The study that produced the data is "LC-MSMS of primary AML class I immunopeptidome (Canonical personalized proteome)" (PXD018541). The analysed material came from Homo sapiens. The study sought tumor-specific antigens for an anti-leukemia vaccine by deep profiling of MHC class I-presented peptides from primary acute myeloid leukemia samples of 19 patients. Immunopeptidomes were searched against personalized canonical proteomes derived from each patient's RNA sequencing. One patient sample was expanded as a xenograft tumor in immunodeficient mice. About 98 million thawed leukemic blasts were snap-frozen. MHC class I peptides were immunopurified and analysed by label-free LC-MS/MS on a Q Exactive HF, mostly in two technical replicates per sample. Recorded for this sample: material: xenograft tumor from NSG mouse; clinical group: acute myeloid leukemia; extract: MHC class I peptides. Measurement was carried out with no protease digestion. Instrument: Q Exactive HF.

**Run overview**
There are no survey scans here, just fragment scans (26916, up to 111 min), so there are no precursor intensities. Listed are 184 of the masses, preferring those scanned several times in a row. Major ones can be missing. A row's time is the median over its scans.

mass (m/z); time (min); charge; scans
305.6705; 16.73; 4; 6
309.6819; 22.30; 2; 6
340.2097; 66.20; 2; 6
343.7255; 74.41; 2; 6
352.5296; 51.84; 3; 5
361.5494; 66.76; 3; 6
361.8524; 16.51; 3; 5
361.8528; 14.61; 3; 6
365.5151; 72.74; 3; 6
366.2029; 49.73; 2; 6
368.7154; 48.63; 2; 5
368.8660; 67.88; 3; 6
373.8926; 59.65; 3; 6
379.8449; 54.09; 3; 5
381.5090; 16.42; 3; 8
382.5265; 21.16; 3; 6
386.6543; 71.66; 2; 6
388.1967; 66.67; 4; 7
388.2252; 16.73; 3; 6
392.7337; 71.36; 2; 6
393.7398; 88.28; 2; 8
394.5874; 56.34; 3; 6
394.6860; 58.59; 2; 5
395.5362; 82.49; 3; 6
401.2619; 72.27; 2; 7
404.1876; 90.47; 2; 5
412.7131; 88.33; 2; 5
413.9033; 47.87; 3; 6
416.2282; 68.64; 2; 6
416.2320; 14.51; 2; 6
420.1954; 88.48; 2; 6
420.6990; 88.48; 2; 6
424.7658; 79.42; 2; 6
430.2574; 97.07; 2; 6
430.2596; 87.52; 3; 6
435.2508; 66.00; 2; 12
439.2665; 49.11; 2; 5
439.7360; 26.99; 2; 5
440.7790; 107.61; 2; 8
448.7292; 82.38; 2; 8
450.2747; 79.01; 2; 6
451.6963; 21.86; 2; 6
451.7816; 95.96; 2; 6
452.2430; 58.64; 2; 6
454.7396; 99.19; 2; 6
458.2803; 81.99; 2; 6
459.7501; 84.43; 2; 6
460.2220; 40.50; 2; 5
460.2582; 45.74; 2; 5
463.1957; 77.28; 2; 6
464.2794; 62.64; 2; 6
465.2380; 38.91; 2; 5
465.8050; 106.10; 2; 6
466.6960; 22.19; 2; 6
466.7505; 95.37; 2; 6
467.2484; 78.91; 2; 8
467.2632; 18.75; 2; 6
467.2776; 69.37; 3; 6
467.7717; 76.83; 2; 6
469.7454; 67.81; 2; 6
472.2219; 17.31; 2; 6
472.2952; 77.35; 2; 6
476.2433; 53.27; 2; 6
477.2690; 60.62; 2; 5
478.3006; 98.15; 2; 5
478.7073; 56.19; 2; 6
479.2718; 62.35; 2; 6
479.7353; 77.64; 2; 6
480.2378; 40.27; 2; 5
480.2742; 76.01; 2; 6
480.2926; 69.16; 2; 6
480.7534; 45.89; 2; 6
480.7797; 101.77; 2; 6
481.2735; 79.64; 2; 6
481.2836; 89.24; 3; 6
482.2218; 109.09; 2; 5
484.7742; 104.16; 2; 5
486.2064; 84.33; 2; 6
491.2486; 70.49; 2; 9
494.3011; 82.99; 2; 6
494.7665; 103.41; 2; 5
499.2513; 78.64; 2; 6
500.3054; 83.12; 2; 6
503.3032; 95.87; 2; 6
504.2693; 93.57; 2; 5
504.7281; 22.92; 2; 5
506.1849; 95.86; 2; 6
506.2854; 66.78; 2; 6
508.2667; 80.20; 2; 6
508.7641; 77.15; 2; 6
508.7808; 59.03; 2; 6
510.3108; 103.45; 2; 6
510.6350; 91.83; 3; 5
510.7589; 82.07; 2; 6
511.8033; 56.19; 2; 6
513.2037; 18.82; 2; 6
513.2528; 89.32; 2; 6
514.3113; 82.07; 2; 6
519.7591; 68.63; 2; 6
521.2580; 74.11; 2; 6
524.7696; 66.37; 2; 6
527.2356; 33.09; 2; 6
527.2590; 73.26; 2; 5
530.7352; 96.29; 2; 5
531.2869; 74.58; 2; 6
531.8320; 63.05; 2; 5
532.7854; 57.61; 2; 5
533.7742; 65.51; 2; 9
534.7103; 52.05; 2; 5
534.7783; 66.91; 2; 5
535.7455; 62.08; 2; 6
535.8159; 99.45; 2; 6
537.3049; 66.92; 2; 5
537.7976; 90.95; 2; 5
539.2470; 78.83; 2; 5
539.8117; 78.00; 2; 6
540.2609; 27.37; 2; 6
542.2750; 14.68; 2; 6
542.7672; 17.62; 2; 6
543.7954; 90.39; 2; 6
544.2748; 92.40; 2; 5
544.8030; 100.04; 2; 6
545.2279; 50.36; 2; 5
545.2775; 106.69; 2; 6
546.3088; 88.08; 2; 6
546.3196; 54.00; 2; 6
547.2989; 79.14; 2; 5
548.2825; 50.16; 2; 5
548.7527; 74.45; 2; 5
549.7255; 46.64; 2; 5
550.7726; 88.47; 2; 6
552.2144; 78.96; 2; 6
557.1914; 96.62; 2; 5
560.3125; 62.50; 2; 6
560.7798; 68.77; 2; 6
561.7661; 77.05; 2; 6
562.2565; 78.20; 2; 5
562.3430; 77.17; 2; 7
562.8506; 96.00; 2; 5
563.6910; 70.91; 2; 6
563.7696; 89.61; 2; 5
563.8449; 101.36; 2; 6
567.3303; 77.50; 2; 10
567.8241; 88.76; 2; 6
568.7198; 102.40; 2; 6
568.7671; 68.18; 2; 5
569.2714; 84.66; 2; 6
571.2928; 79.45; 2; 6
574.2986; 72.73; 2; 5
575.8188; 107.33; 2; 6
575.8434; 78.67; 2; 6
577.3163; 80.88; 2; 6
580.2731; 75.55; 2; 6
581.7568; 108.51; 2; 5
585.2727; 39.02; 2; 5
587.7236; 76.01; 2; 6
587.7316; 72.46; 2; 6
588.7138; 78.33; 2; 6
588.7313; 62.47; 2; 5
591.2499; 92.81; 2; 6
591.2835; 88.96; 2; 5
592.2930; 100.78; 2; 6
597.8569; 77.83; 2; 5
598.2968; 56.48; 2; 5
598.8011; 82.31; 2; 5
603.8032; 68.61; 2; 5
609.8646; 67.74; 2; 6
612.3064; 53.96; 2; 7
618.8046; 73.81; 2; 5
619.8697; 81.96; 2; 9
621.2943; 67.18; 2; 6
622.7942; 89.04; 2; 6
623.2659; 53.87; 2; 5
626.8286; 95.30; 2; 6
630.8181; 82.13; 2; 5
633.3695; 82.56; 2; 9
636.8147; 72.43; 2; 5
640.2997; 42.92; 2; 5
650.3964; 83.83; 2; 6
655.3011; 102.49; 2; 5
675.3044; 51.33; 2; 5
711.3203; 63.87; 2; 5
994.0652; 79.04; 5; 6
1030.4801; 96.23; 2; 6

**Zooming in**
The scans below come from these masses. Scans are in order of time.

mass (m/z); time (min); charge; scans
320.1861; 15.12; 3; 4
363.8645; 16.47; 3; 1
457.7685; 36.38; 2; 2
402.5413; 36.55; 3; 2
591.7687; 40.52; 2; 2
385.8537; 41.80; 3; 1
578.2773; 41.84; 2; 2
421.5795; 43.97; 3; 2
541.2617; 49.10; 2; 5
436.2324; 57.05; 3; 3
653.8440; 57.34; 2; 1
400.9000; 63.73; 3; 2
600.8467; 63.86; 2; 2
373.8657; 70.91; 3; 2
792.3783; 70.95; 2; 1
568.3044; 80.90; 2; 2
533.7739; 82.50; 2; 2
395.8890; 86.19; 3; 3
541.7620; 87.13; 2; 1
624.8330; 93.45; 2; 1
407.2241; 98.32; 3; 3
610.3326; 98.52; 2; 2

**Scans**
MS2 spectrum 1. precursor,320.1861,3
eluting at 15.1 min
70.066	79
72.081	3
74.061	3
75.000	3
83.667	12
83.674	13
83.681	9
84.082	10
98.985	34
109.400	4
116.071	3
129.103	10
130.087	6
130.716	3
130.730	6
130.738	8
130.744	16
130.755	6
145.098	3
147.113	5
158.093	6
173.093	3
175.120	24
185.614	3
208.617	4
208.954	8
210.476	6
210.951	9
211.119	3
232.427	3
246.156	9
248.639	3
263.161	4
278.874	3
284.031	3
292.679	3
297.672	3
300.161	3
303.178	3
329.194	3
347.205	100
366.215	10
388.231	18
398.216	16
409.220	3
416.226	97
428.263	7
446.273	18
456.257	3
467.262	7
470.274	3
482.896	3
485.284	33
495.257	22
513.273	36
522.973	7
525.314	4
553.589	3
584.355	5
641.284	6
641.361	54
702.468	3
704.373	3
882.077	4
Fragment matches:
175.120: y1
246.156: y2
347.205: y3
446.273: y4
329.194: b3
416.226: b4
208.617: b4++
158.093: y1-NH3
428.263: y4-H2O
525.314: y5-H2O
263.161: y5-H2O++
211.119: b2-NH3
398.216: b4-H2O
297.672: b6-H2O++
388.231: a4
145.098: int. TA-CO
173.093: int. TA
70.066: immonium P
72.081: immonium V
74.061: immonium T
Peptide matches:
1. ARTSPVTAR: 99%

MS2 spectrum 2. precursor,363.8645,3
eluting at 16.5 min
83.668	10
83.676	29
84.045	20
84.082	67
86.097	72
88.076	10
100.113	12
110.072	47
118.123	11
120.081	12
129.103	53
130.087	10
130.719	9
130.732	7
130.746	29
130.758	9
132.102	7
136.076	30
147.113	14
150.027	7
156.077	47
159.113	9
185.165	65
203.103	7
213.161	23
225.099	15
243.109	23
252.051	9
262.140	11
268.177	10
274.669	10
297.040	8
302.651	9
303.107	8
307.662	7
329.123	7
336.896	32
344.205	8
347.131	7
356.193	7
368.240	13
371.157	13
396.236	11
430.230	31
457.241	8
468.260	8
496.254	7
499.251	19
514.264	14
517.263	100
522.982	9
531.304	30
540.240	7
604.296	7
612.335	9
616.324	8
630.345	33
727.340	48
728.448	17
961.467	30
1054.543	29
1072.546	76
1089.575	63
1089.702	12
Fragment matches:
156.077: y1
243.109: y2
356.193: y3
457.241: y4
514.264: y5
225.099: y2-H2O
496.254: y5-H2O
268.177: b2-NH3
396.236: b3-NH3
616.324: b5-NH3
84.045: immonium Q-NH3
84.082: immonium K-NH3
86.097: immonium L/I
110.072: immonium H
136.076: immonium Y
Peptide matches:
1. KRQYGTISH: 99%

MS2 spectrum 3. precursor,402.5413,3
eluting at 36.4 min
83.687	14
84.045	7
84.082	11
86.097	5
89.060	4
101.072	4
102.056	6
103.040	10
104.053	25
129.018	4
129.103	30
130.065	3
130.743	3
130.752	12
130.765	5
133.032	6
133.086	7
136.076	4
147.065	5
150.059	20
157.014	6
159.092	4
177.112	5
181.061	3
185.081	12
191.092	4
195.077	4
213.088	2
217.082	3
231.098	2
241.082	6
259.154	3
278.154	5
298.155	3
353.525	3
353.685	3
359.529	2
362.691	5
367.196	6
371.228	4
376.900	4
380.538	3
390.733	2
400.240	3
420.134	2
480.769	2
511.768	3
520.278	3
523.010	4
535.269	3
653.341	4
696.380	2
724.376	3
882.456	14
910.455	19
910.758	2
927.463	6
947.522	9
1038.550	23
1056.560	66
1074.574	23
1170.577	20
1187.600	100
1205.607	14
Fragment matches:
150.059: y1
278.154: y2
535.269: y4
947.522: y7
359.529: y8+++
1056.560: b8
241.082: b2-H2O
653.341: b5-H2O
724.376: b6-H2O
362.691: b6-H2O++
910.455: b7-H2O
1038.550: b8-H2O
102.056: a1
231.098: a2
1205.607: precursor
84.045: immonium E-H2O
84.082: immonium K-NH3
101.072: immonium Q
104.053: immonium M
159.092: immonium W
Peptide matches:
1. EEQRKAWKM: 99%

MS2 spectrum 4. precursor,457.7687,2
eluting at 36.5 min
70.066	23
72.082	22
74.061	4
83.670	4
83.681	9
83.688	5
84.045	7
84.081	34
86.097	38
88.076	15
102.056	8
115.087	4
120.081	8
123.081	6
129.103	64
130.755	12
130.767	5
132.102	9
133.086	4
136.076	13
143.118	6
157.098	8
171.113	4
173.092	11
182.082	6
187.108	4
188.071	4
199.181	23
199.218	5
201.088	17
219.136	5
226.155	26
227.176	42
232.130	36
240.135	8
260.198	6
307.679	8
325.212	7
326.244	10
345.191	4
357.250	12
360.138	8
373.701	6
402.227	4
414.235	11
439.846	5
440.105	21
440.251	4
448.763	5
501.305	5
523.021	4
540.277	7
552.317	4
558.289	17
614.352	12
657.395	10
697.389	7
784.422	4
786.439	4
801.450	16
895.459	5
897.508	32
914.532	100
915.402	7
Fragment matches:
132.102: y1
260.198: y2
357.250: y3
501.305: y5
657.395: y7
786.439: y8
414.235: b4
558.289: b6
240.135: b2-H2O
540.277: b6-H2O
448.763: precursor-H2O++
914.532: precursor
70.066: immonium P
72.082: immonium V
84.045: immonium E-H2O
84.081: immonium K-NH3
86.097: immonium L/I
102.056: immonium E
Peptide matches:
1. KEGVGSPKL: 99%

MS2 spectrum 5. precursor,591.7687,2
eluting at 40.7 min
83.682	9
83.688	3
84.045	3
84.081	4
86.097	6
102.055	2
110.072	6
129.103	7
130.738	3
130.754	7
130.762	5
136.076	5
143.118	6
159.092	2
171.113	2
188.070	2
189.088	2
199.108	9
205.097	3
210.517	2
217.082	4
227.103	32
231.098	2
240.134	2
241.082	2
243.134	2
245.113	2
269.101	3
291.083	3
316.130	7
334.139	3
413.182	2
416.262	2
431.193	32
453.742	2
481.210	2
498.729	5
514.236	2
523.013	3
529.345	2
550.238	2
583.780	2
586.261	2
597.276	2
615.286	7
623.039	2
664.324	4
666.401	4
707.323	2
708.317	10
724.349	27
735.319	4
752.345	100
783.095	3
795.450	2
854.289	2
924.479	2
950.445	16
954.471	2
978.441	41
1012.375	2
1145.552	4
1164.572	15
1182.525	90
Fragment matches:
205.097: y1
334.139: y2
431.193: y3
514.236: b4
615.286: b5
752.345: b6
978.441: b8
316.130: y2-H2O
413.182: y3-H2O
550.238: y4-H2O
597.276: b5-H2O
735.319: b6-NH3
481.210: b8-NH3++
724.349: a6
950.445: a8
1182.525: precursor
84.045: immonium E-H2O
102.055: immonium E
110.072: immonium H
159.092: immonium W
Peptide matches:
1. RENNTHPEW: 99%

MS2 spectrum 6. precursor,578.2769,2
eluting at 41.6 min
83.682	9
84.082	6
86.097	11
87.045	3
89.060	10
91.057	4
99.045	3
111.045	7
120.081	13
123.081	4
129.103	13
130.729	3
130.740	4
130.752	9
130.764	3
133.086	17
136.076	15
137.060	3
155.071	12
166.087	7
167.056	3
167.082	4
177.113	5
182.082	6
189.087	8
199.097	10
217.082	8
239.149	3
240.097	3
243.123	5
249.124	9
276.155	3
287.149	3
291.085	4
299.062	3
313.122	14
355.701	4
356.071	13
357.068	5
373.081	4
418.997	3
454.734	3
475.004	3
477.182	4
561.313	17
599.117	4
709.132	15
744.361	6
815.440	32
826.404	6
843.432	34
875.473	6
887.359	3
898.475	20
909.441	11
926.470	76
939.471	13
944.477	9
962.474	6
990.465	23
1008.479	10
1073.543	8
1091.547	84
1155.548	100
Fragment matches:
166.087: y1
313.122: y2
939.471: y7
217.082: b2
744.361: b6
843.432: b7
990.465: b8
249.124: y2-CH4SO
875.473: y7-CH4SO
826.404: b7-NH3
926.470: b8-CH4SO
189.087: a2
815.440: a7
962.474: a8
1155.548: precursor
84.082: immonium K-NH3
120.081: immonium F
Peptide matches:
1. SEKRENVM[Oxidation]F: 99%

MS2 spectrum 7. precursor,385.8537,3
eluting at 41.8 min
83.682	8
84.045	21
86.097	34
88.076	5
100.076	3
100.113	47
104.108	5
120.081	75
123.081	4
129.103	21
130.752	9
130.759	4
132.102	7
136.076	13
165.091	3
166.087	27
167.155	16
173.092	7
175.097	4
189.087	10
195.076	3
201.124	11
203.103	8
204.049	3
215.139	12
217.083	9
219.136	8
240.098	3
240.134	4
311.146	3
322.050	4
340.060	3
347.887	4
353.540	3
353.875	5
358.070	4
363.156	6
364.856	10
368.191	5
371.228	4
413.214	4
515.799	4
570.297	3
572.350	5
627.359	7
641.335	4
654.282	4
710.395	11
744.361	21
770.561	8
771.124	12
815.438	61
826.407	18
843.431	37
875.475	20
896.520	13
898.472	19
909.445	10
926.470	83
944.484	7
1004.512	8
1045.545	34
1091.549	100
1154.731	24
Same neutral mass as scan 6, at another charge and at about the same time. Shared peaks include scan 6's b2, b6, b7 and y1.
Fragment matches:
166.087: y1
217.083: b2
173.092: b3++
744.361: b6
843.431: b7
875.475: y7-CH4SO
1004.512: y8-CH4SO
826.407: b7-NH3
413.214: b7-H2O++
926.470: b8-CH4SO
189.087: a2
815.438: a7
84.045: immonium E-H2O
120.081: immonium F
Peptide matches:
1. SEKRENVM[Oxidation]F: 98%

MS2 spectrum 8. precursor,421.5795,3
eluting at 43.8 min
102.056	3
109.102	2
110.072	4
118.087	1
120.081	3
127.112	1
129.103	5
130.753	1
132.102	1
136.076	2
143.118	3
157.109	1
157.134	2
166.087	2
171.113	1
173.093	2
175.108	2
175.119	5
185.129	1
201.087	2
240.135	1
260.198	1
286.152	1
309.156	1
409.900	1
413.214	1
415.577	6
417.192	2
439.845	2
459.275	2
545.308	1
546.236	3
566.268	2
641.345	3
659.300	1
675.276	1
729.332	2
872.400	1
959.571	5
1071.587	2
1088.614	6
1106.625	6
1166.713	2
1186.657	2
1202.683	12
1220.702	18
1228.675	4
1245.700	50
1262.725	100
Fragment matches:
175.119: y1
1106.625: y8
157.109: b2++
959.571: b7
1088.614: b8
286.152: y2-H2O
545.308: y8-NH3++
1071.587: b8-NH3
415.577: precursor-H2O+++
1262.725: precursor
102.056: immonium E
120.081: immonium F
Peptide matches:
1. RRFPFVRER: 90%

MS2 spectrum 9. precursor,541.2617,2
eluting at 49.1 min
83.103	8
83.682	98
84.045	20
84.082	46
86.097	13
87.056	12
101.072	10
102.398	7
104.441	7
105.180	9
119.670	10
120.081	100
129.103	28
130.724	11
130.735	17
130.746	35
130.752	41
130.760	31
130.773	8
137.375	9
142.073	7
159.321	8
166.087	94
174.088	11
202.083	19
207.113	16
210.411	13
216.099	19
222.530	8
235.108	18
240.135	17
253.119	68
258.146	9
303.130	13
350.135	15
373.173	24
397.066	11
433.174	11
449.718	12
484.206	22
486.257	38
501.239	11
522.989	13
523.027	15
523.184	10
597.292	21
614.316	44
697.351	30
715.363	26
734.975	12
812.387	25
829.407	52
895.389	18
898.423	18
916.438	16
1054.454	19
Fragment matches:
166.087: y1
253.119: y2
258.146: b2
373.173: b3
486.257: b4
614.316: b5
715.363: b6
829.407: b7
916.438: b8
235.108: y2-H2O
350.135: y3-NH3
240.135: b2-H2O
597.292: b5-NH3
697.351: b6-H2O
812.387: b7-NH3
898.423: b8-H2O
449.718: b8-H2O++
174.088: int. NS-CO
202.083: int. NS
216.099: int. TN
303.130: int. TNS
84.045: immonium E-H2O
84.082: immonium K-NH3
86.097: immonium L/I
87.056: immonium N
101.072: immonium Q
120.081: immonium F
Peptide matches:
1. KEDLQTNSF: 99%

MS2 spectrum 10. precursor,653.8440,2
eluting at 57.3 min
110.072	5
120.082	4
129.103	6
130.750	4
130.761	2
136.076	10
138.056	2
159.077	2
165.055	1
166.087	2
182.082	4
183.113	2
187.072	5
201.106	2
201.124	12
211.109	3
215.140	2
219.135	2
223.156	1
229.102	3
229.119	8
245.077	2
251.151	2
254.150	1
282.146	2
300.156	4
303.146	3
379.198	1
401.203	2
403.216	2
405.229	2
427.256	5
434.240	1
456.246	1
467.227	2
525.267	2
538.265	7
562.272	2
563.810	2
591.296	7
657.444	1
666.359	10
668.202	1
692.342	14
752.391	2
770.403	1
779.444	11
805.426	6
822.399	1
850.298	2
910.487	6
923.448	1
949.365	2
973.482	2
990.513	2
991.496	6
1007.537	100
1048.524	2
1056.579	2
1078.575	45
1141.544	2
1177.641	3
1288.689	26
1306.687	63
Fragment matches:
182.082: y1
467.227: y3
538.265: y4
666.359: y5
779.444: y6
910.487: y7
1007.537: y8
1078.575: y9
1177.641: y10
229.119: b2
300.156: b3
990.513: y8-NH3
211.109: b2-H2O
282.146: b3-H2O
379.198: b4-H2O
201.124: a2
1306.687: precursor
201.106: int. PM-CO
229.102: int. PM
136.076: immonium Y
Peptide matches:
1. EVAPMLKAREY: 99%

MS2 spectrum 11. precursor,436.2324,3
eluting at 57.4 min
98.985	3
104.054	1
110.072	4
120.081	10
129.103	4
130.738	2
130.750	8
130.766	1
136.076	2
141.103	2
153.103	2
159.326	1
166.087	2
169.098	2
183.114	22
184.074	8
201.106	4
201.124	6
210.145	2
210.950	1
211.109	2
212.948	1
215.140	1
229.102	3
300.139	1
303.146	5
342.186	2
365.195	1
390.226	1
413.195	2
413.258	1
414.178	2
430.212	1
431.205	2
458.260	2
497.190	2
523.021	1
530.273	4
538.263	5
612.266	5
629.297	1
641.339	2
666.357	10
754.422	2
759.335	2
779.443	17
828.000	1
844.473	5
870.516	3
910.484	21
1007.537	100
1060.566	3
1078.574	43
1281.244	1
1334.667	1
The same neutral mass as scan 10, at another charge and at about the same time. The peaks in common include scan 10's y4, y5, y6, y7, y8 and y9.
Fragment matches:
538.263: y4
666.357: y5
779.443: y6
390.226: y6++
910.484: y7
1007.537: y8
1078.574: y9
641.339: b6
1060.566: y9-H2O
211.109: b2-H2O
201.124: a2
141.103: int. AP-CO
169.098: int. AP
201.106: int. PM-CO
229.102: int. PM
300.139: int. APM
342.186: int. PML
104.054: immonium M
136.076: immonium Y
Peptide matches:
1. EVAPMLKAREY: 99%

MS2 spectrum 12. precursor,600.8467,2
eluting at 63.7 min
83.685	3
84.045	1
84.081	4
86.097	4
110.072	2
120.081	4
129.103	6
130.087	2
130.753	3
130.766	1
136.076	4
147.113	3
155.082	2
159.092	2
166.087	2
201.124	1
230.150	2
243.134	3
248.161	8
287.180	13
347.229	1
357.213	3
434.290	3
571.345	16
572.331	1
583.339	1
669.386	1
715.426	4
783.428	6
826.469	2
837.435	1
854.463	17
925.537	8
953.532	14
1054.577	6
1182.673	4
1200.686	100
Fragment matches:
147.113: y1
248.161: y2
347.229: y3
572.331: y10++
669.386: b6
783.428: b7
854.463: b8
953.532: b9
1054.577: b10
129.103: y1-H2O
130.087: y1-NH3
230.150: y2-H2O
837.435: b8-NH3
826.469: a8
925.537: a9
1200.686: precursor
84.081: immonium K-NH3
86.097: immonium L/I
159.092: immonium W
Peptide matches:
1. GRIGVWNAVTK: 99%

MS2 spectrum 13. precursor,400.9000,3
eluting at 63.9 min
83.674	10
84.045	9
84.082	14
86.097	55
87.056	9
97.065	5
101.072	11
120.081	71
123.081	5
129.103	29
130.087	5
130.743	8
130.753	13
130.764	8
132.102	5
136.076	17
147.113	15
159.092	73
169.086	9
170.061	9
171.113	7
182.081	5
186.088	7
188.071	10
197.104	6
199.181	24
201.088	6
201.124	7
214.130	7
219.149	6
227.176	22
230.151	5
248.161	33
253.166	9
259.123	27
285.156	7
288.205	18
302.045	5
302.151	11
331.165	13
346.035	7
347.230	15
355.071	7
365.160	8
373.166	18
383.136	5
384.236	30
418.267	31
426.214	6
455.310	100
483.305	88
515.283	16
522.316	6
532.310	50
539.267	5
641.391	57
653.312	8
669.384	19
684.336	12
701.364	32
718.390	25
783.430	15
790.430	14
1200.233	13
The same neutral mass as scan 12, in a different charge state and at about the same time. Recurring here: scan 12's b6, b7, y1, y2 and y3.
Fragment matches:
147.113: y1
248.161: y2
347.230: y3
418.267: y4
532.310: y5
718.390: y6
214.130: b2
384.236: b4
483.305: b5
669.384: b6
783.430: b7
129.103: y1-H2O
130.087: y1-NH3
230.151: y2-H2O
201.124: y4-NH3++
515.283: y5-NH3
701.364: y6-NH3
197.104: b2-NH3
455.310: a5
641.391: a6
171.113: int. IG
186.088: int. NA
285.156: int. NAV
84.082: immonium K-NH3
86.097: immonium L/I
87.056: immonium N
159.092: immonium W
Peptide matches:
1. GRIGVWNAVTK: 99%

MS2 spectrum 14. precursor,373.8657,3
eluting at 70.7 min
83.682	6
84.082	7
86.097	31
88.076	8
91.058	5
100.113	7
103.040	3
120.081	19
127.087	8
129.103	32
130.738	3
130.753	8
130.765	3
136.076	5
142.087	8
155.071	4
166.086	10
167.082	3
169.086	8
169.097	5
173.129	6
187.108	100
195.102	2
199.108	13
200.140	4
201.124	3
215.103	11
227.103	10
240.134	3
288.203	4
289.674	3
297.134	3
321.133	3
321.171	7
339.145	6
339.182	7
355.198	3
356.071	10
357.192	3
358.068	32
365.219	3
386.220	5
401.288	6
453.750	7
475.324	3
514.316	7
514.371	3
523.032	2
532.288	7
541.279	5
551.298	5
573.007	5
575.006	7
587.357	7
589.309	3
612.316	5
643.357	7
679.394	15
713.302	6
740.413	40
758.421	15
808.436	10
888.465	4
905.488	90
Fragment matches:
166.086: y1
365.219: y3
551.298: y4
679.394: y5
808.436: y6
905.488: y7
215.103: b2
888.465: y7-NH3
187.108: a2
355.198: int. PEK
386.220: int. KWA
514.316: int. KWAK
541.279: int. PEKW
612.316: int. PEKWA
740.413: int. PEKWAK
84.082: immonium K-NH3
120.081: immonium F
Peptide matches:
1. DVPEKWAKF: 99%

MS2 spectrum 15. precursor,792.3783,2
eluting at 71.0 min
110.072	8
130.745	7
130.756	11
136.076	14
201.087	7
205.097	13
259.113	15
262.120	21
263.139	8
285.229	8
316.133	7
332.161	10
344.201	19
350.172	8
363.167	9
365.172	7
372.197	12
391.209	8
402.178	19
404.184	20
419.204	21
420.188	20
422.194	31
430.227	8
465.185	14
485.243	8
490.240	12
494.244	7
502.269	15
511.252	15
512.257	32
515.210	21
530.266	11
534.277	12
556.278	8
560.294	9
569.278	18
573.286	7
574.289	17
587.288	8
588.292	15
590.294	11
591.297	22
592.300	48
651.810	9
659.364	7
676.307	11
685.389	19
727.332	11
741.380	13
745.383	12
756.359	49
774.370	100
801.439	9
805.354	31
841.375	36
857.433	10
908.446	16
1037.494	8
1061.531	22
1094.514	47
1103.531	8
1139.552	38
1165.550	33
Fragment matches: none
Peptide matches: unidentified

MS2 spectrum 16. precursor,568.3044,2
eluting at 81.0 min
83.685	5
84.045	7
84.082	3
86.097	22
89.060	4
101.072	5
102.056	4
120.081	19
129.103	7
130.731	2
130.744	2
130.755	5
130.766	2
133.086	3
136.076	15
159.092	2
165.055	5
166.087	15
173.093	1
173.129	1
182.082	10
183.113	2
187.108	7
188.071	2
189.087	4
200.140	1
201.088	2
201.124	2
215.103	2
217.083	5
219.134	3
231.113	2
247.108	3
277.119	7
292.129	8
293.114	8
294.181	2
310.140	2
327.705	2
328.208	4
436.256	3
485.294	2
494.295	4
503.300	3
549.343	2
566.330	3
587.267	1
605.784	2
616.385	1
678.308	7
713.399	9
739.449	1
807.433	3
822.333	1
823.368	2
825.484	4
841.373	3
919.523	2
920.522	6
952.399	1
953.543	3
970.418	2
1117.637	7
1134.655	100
Fragment matches:
166.087: y1
294.181: y2
436.256: y4
549.343: y5
919.523: y8
217.083: b2
587.267: b5
189.087: a2
84.045: immonium E-H2O
84.082: immonium K-NH3
86.097: immonium L/I
101.072: immonium Q
102.056: immonium E
120.081: immonium F
Peptide matches:
1. SEEQLIAAKF: 99%

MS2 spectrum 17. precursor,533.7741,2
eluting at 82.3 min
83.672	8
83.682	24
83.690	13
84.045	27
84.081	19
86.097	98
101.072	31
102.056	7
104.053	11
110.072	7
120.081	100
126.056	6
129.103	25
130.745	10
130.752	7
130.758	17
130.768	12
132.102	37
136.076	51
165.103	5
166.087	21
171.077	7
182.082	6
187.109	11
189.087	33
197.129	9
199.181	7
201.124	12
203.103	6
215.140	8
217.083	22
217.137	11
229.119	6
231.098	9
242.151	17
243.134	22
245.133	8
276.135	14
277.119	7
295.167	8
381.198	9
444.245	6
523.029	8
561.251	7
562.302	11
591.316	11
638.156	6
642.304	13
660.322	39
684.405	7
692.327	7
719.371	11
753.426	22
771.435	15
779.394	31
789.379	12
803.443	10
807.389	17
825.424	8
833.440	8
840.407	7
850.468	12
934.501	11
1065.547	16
Fragment matches:
132.102: y1
850.468: y7
217.083: b2
561.251: b5
660.322: b6
807.389: b7
242.151: y2-H2O
243.134: y2-NH3
833.440: y7-NH3
642.304: b6-H2O
789.379: b7-H2O
189.087: a2
779.394: a7
444.245: int. TKDV
84.045: immonium E-H2O
84.081: immonium K-NH3
86.097: immonium L/I
101.072: immonium Q
102.056: immonium E
120.081: immonium F
Peptide matches:
1. SETKDVFQL: 95%

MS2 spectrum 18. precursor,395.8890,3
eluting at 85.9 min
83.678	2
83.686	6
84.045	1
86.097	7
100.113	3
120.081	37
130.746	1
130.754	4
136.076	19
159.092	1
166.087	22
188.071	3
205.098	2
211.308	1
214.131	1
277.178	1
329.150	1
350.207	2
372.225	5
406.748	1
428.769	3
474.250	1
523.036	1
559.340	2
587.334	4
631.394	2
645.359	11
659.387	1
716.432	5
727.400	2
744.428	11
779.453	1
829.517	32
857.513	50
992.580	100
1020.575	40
Fragment matches:
166.087: y1
329.150: y2
214.131: b2
645.359: b5
744.428: b6
857.513: b7
1020.575: b8
727.400: b6-NH3
716.432: a6
829.517: a7
992.580: a8
84.045: immonium Q-NH3
86.097: immonium L/I
120.081: immonium F
136.076: immonium Y
Peptide matches:
1. GRFQRVLYF: 99%

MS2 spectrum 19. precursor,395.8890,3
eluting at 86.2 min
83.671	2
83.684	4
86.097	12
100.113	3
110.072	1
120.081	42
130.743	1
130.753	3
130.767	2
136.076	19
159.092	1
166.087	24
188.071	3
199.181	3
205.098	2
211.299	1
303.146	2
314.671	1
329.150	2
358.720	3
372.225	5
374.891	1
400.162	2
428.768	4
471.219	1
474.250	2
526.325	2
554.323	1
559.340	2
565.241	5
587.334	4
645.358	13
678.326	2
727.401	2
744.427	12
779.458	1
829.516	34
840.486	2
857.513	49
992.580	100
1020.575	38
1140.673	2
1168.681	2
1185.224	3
The same precursor as scan 18 and at about the same time. Shared peaks include that scan's b5, b6, b7, b8, y1 and y2.
Fragment matches:
166.087: y1
329.150: y2
645.358: b5
744.427: b6
857.513: b7
1020.575: b8
314.671: b5-NH3++
727.401: b6-NH3
840.486: b7-NH3
829.516: a7
992.580: a8
86.097: immonium L/I
120.081: immonium F
136.076: immonium Y
Peptide matches:
1. GRFQRVLYF: 95%

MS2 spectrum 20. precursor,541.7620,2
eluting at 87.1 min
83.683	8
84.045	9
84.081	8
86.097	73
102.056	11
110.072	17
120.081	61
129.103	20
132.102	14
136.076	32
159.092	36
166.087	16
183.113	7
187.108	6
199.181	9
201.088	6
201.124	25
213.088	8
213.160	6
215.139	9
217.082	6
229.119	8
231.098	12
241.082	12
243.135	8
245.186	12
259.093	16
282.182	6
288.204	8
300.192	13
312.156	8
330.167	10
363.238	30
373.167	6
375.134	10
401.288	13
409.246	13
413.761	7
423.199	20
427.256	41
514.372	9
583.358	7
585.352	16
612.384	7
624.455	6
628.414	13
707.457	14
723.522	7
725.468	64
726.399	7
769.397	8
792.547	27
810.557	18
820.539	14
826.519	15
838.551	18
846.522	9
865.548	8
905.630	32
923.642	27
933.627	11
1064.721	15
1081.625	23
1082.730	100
Fragment matches:
132.102: y1
427.256: y4
259.093: b2
215.139: y2-H2O
409.246: y4-H2O
241.082: b2-H2O
102.056: a1
231.098: a2
84.045: immonium E-H2O
86.097: immonium L/I
159.092: immonium W
Peptide matches:
1. EEWPNPPTL: 90%

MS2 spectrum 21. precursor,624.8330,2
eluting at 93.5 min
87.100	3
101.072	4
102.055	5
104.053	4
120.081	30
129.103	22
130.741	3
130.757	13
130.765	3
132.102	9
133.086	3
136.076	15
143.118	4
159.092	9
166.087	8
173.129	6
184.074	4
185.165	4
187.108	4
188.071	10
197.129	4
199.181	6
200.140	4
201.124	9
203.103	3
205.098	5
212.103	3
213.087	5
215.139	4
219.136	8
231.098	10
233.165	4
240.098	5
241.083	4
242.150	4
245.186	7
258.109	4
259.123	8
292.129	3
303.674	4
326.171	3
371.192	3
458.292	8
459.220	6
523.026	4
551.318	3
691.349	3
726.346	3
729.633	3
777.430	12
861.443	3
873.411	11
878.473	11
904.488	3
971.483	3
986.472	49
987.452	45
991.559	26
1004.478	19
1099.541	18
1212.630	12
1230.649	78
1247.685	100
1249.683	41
Fragment matches:
132.102: y1
245.186: y2
777.430: y6
878.473: y7
991.559: y8
258.109: b2
371.192: b3
1004.478: b8
861.443: y7-NH3
240.098: b2-H2O
241.083: b2-NH3
726.346: b6-NH3
873.411: b7-NH3
986.472: b8-H2O
987.452: b8-NH3
101.072: a1
102.055: immonium E
120.081: immonium F
Peptide matches:
1. QEITRDFNLL: 99%

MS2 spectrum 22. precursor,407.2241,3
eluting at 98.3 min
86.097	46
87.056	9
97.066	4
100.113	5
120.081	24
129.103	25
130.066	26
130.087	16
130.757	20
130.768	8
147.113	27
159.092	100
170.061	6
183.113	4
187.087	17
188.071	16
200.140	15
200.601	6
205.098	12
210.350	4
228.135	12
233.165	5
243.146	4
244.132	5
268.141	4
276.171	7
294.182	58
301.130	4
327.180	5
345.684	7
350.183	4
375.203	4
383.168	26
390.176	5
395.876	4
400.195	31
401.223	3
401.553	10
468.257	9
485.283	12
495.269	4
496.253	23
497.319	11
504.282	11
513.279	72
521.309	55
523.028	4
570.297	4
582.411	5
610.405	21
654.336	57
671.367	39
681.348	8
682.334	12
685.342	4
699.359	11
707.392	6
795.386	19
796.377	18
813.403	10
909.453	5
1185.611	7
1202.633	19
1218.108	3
Fragment matches:
147.113: y1
294.182: y2
521.309: y4
707.392: y5
468.257: y7++
400.195: b3
200.601: b3++
513.279: b4
699.359: b5
350.183: b5++
813.403: b6
129.103: y1-H2O
130.087: y1-NH3
276.171: y2-H2O
504.282: y4-NH3
345.684: y5-NH3++
268.141: b2-NH3
383.168: b3-NH3
495.269: b4-H2O
496.253: b4-NH3
681.348: b5-H2O
682.334: b5-NH3
795.386: b6-H2O
796.377: b6-NH3
909.453: b7-NH3
485.283: a4
671.367: a5
401.223: precursor-H2O+++
401.553: precursor-NH3+++
200.140: int. NI-CO
228.135: int. NI
301.130: int. WN
375.203: int. NIF
86.097: immonium L/I
87.056: immonium N
120.081: immonium F
159.092: immonium W
Peptide matches:
1. QRDLWNIFK: 99%

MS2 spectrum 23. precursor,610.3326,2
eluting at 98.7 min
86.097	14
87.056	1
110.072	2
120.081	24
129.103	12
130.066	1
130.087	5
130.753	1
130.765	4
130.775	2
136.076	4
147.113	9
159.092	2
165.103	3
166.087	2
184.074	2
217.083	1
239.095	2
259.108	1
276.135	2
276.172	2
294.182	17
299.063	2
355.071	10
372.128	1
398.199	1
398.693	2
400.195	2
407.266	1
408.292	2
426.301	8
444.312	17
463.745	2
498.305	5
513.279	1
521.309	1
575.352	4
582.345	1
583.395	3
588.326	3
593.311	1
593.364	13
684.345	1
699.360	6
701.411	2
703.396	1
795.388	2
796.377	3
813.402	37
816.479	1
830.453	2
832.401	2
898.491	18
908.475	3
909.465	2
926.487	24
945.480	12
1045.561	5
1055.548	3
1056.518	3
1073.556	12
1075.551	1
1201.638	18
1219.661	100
The same neutral mass as scan 22, at another charge and at about the same time. The peaks in common include scan 22's b3, b4, b5, b6, y1, y2 and y4.
Fragment matches:
147.113: y1
294.182: y2
407.266: y3
521.309: y4
400.195: b3
513.279: b4
699.360: b5
813.402: b6
926.487: b7
463.745: b7++
1073.556: b8
129.103: y1-H2O
130.087: y1-NH3
276.172: y2-H2O
795.388: b6-H2O
796.377: b6-NH3
398.199: b6-H2O++
398.693: b6-NH3++
908.475: b7-H2O
909.465: b7-NH3
1055.548: b8-H2O
898.491: a7
1045.561: a8
1219.661: precursor
86.097: immonium L/I
87.056: immonium N
120.081: immonium F
159.092: immonium W
Peptide matches:
1. QRDLWNIFK: 99%

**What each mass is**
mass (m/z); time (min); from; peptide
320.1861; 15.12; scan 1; ARTSPVTAR
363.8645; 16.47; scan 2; KRQYGTISH
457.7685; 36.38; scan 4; KEGVGSPKL
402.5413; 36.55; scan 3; EEQRKAWKM
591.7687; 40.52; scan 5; RENNTHPEW
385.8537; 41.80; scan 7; SEKRENVM[Oxidation]F
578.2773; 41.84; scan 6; SEKRENVM[Oxidation]F
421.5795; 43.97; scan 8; RRFPFVRER
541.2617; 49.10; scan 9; KEDLQTNSF
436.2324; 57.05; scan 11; EVAPMLKAREY
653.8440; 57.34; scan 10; EVAPMLKAREY
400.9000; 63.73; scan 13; GRIGVWNAVTK
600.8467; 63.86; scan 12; GRIGVWNAVTK
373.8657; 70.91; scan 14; DVPEKWAKF
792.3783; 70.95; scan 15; not assigned
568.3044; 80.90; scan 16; SEEQLIAAKF
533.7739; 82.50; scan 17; SETKDVFQL
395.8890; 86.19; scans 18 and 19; GRFQRVLYF
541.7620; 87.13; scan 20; EEWPNPPTL
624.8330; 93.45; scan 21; QEITRDFNLL
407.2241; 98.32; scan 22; QRDLWNIFK
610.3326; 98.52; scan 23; QRDLWNIFK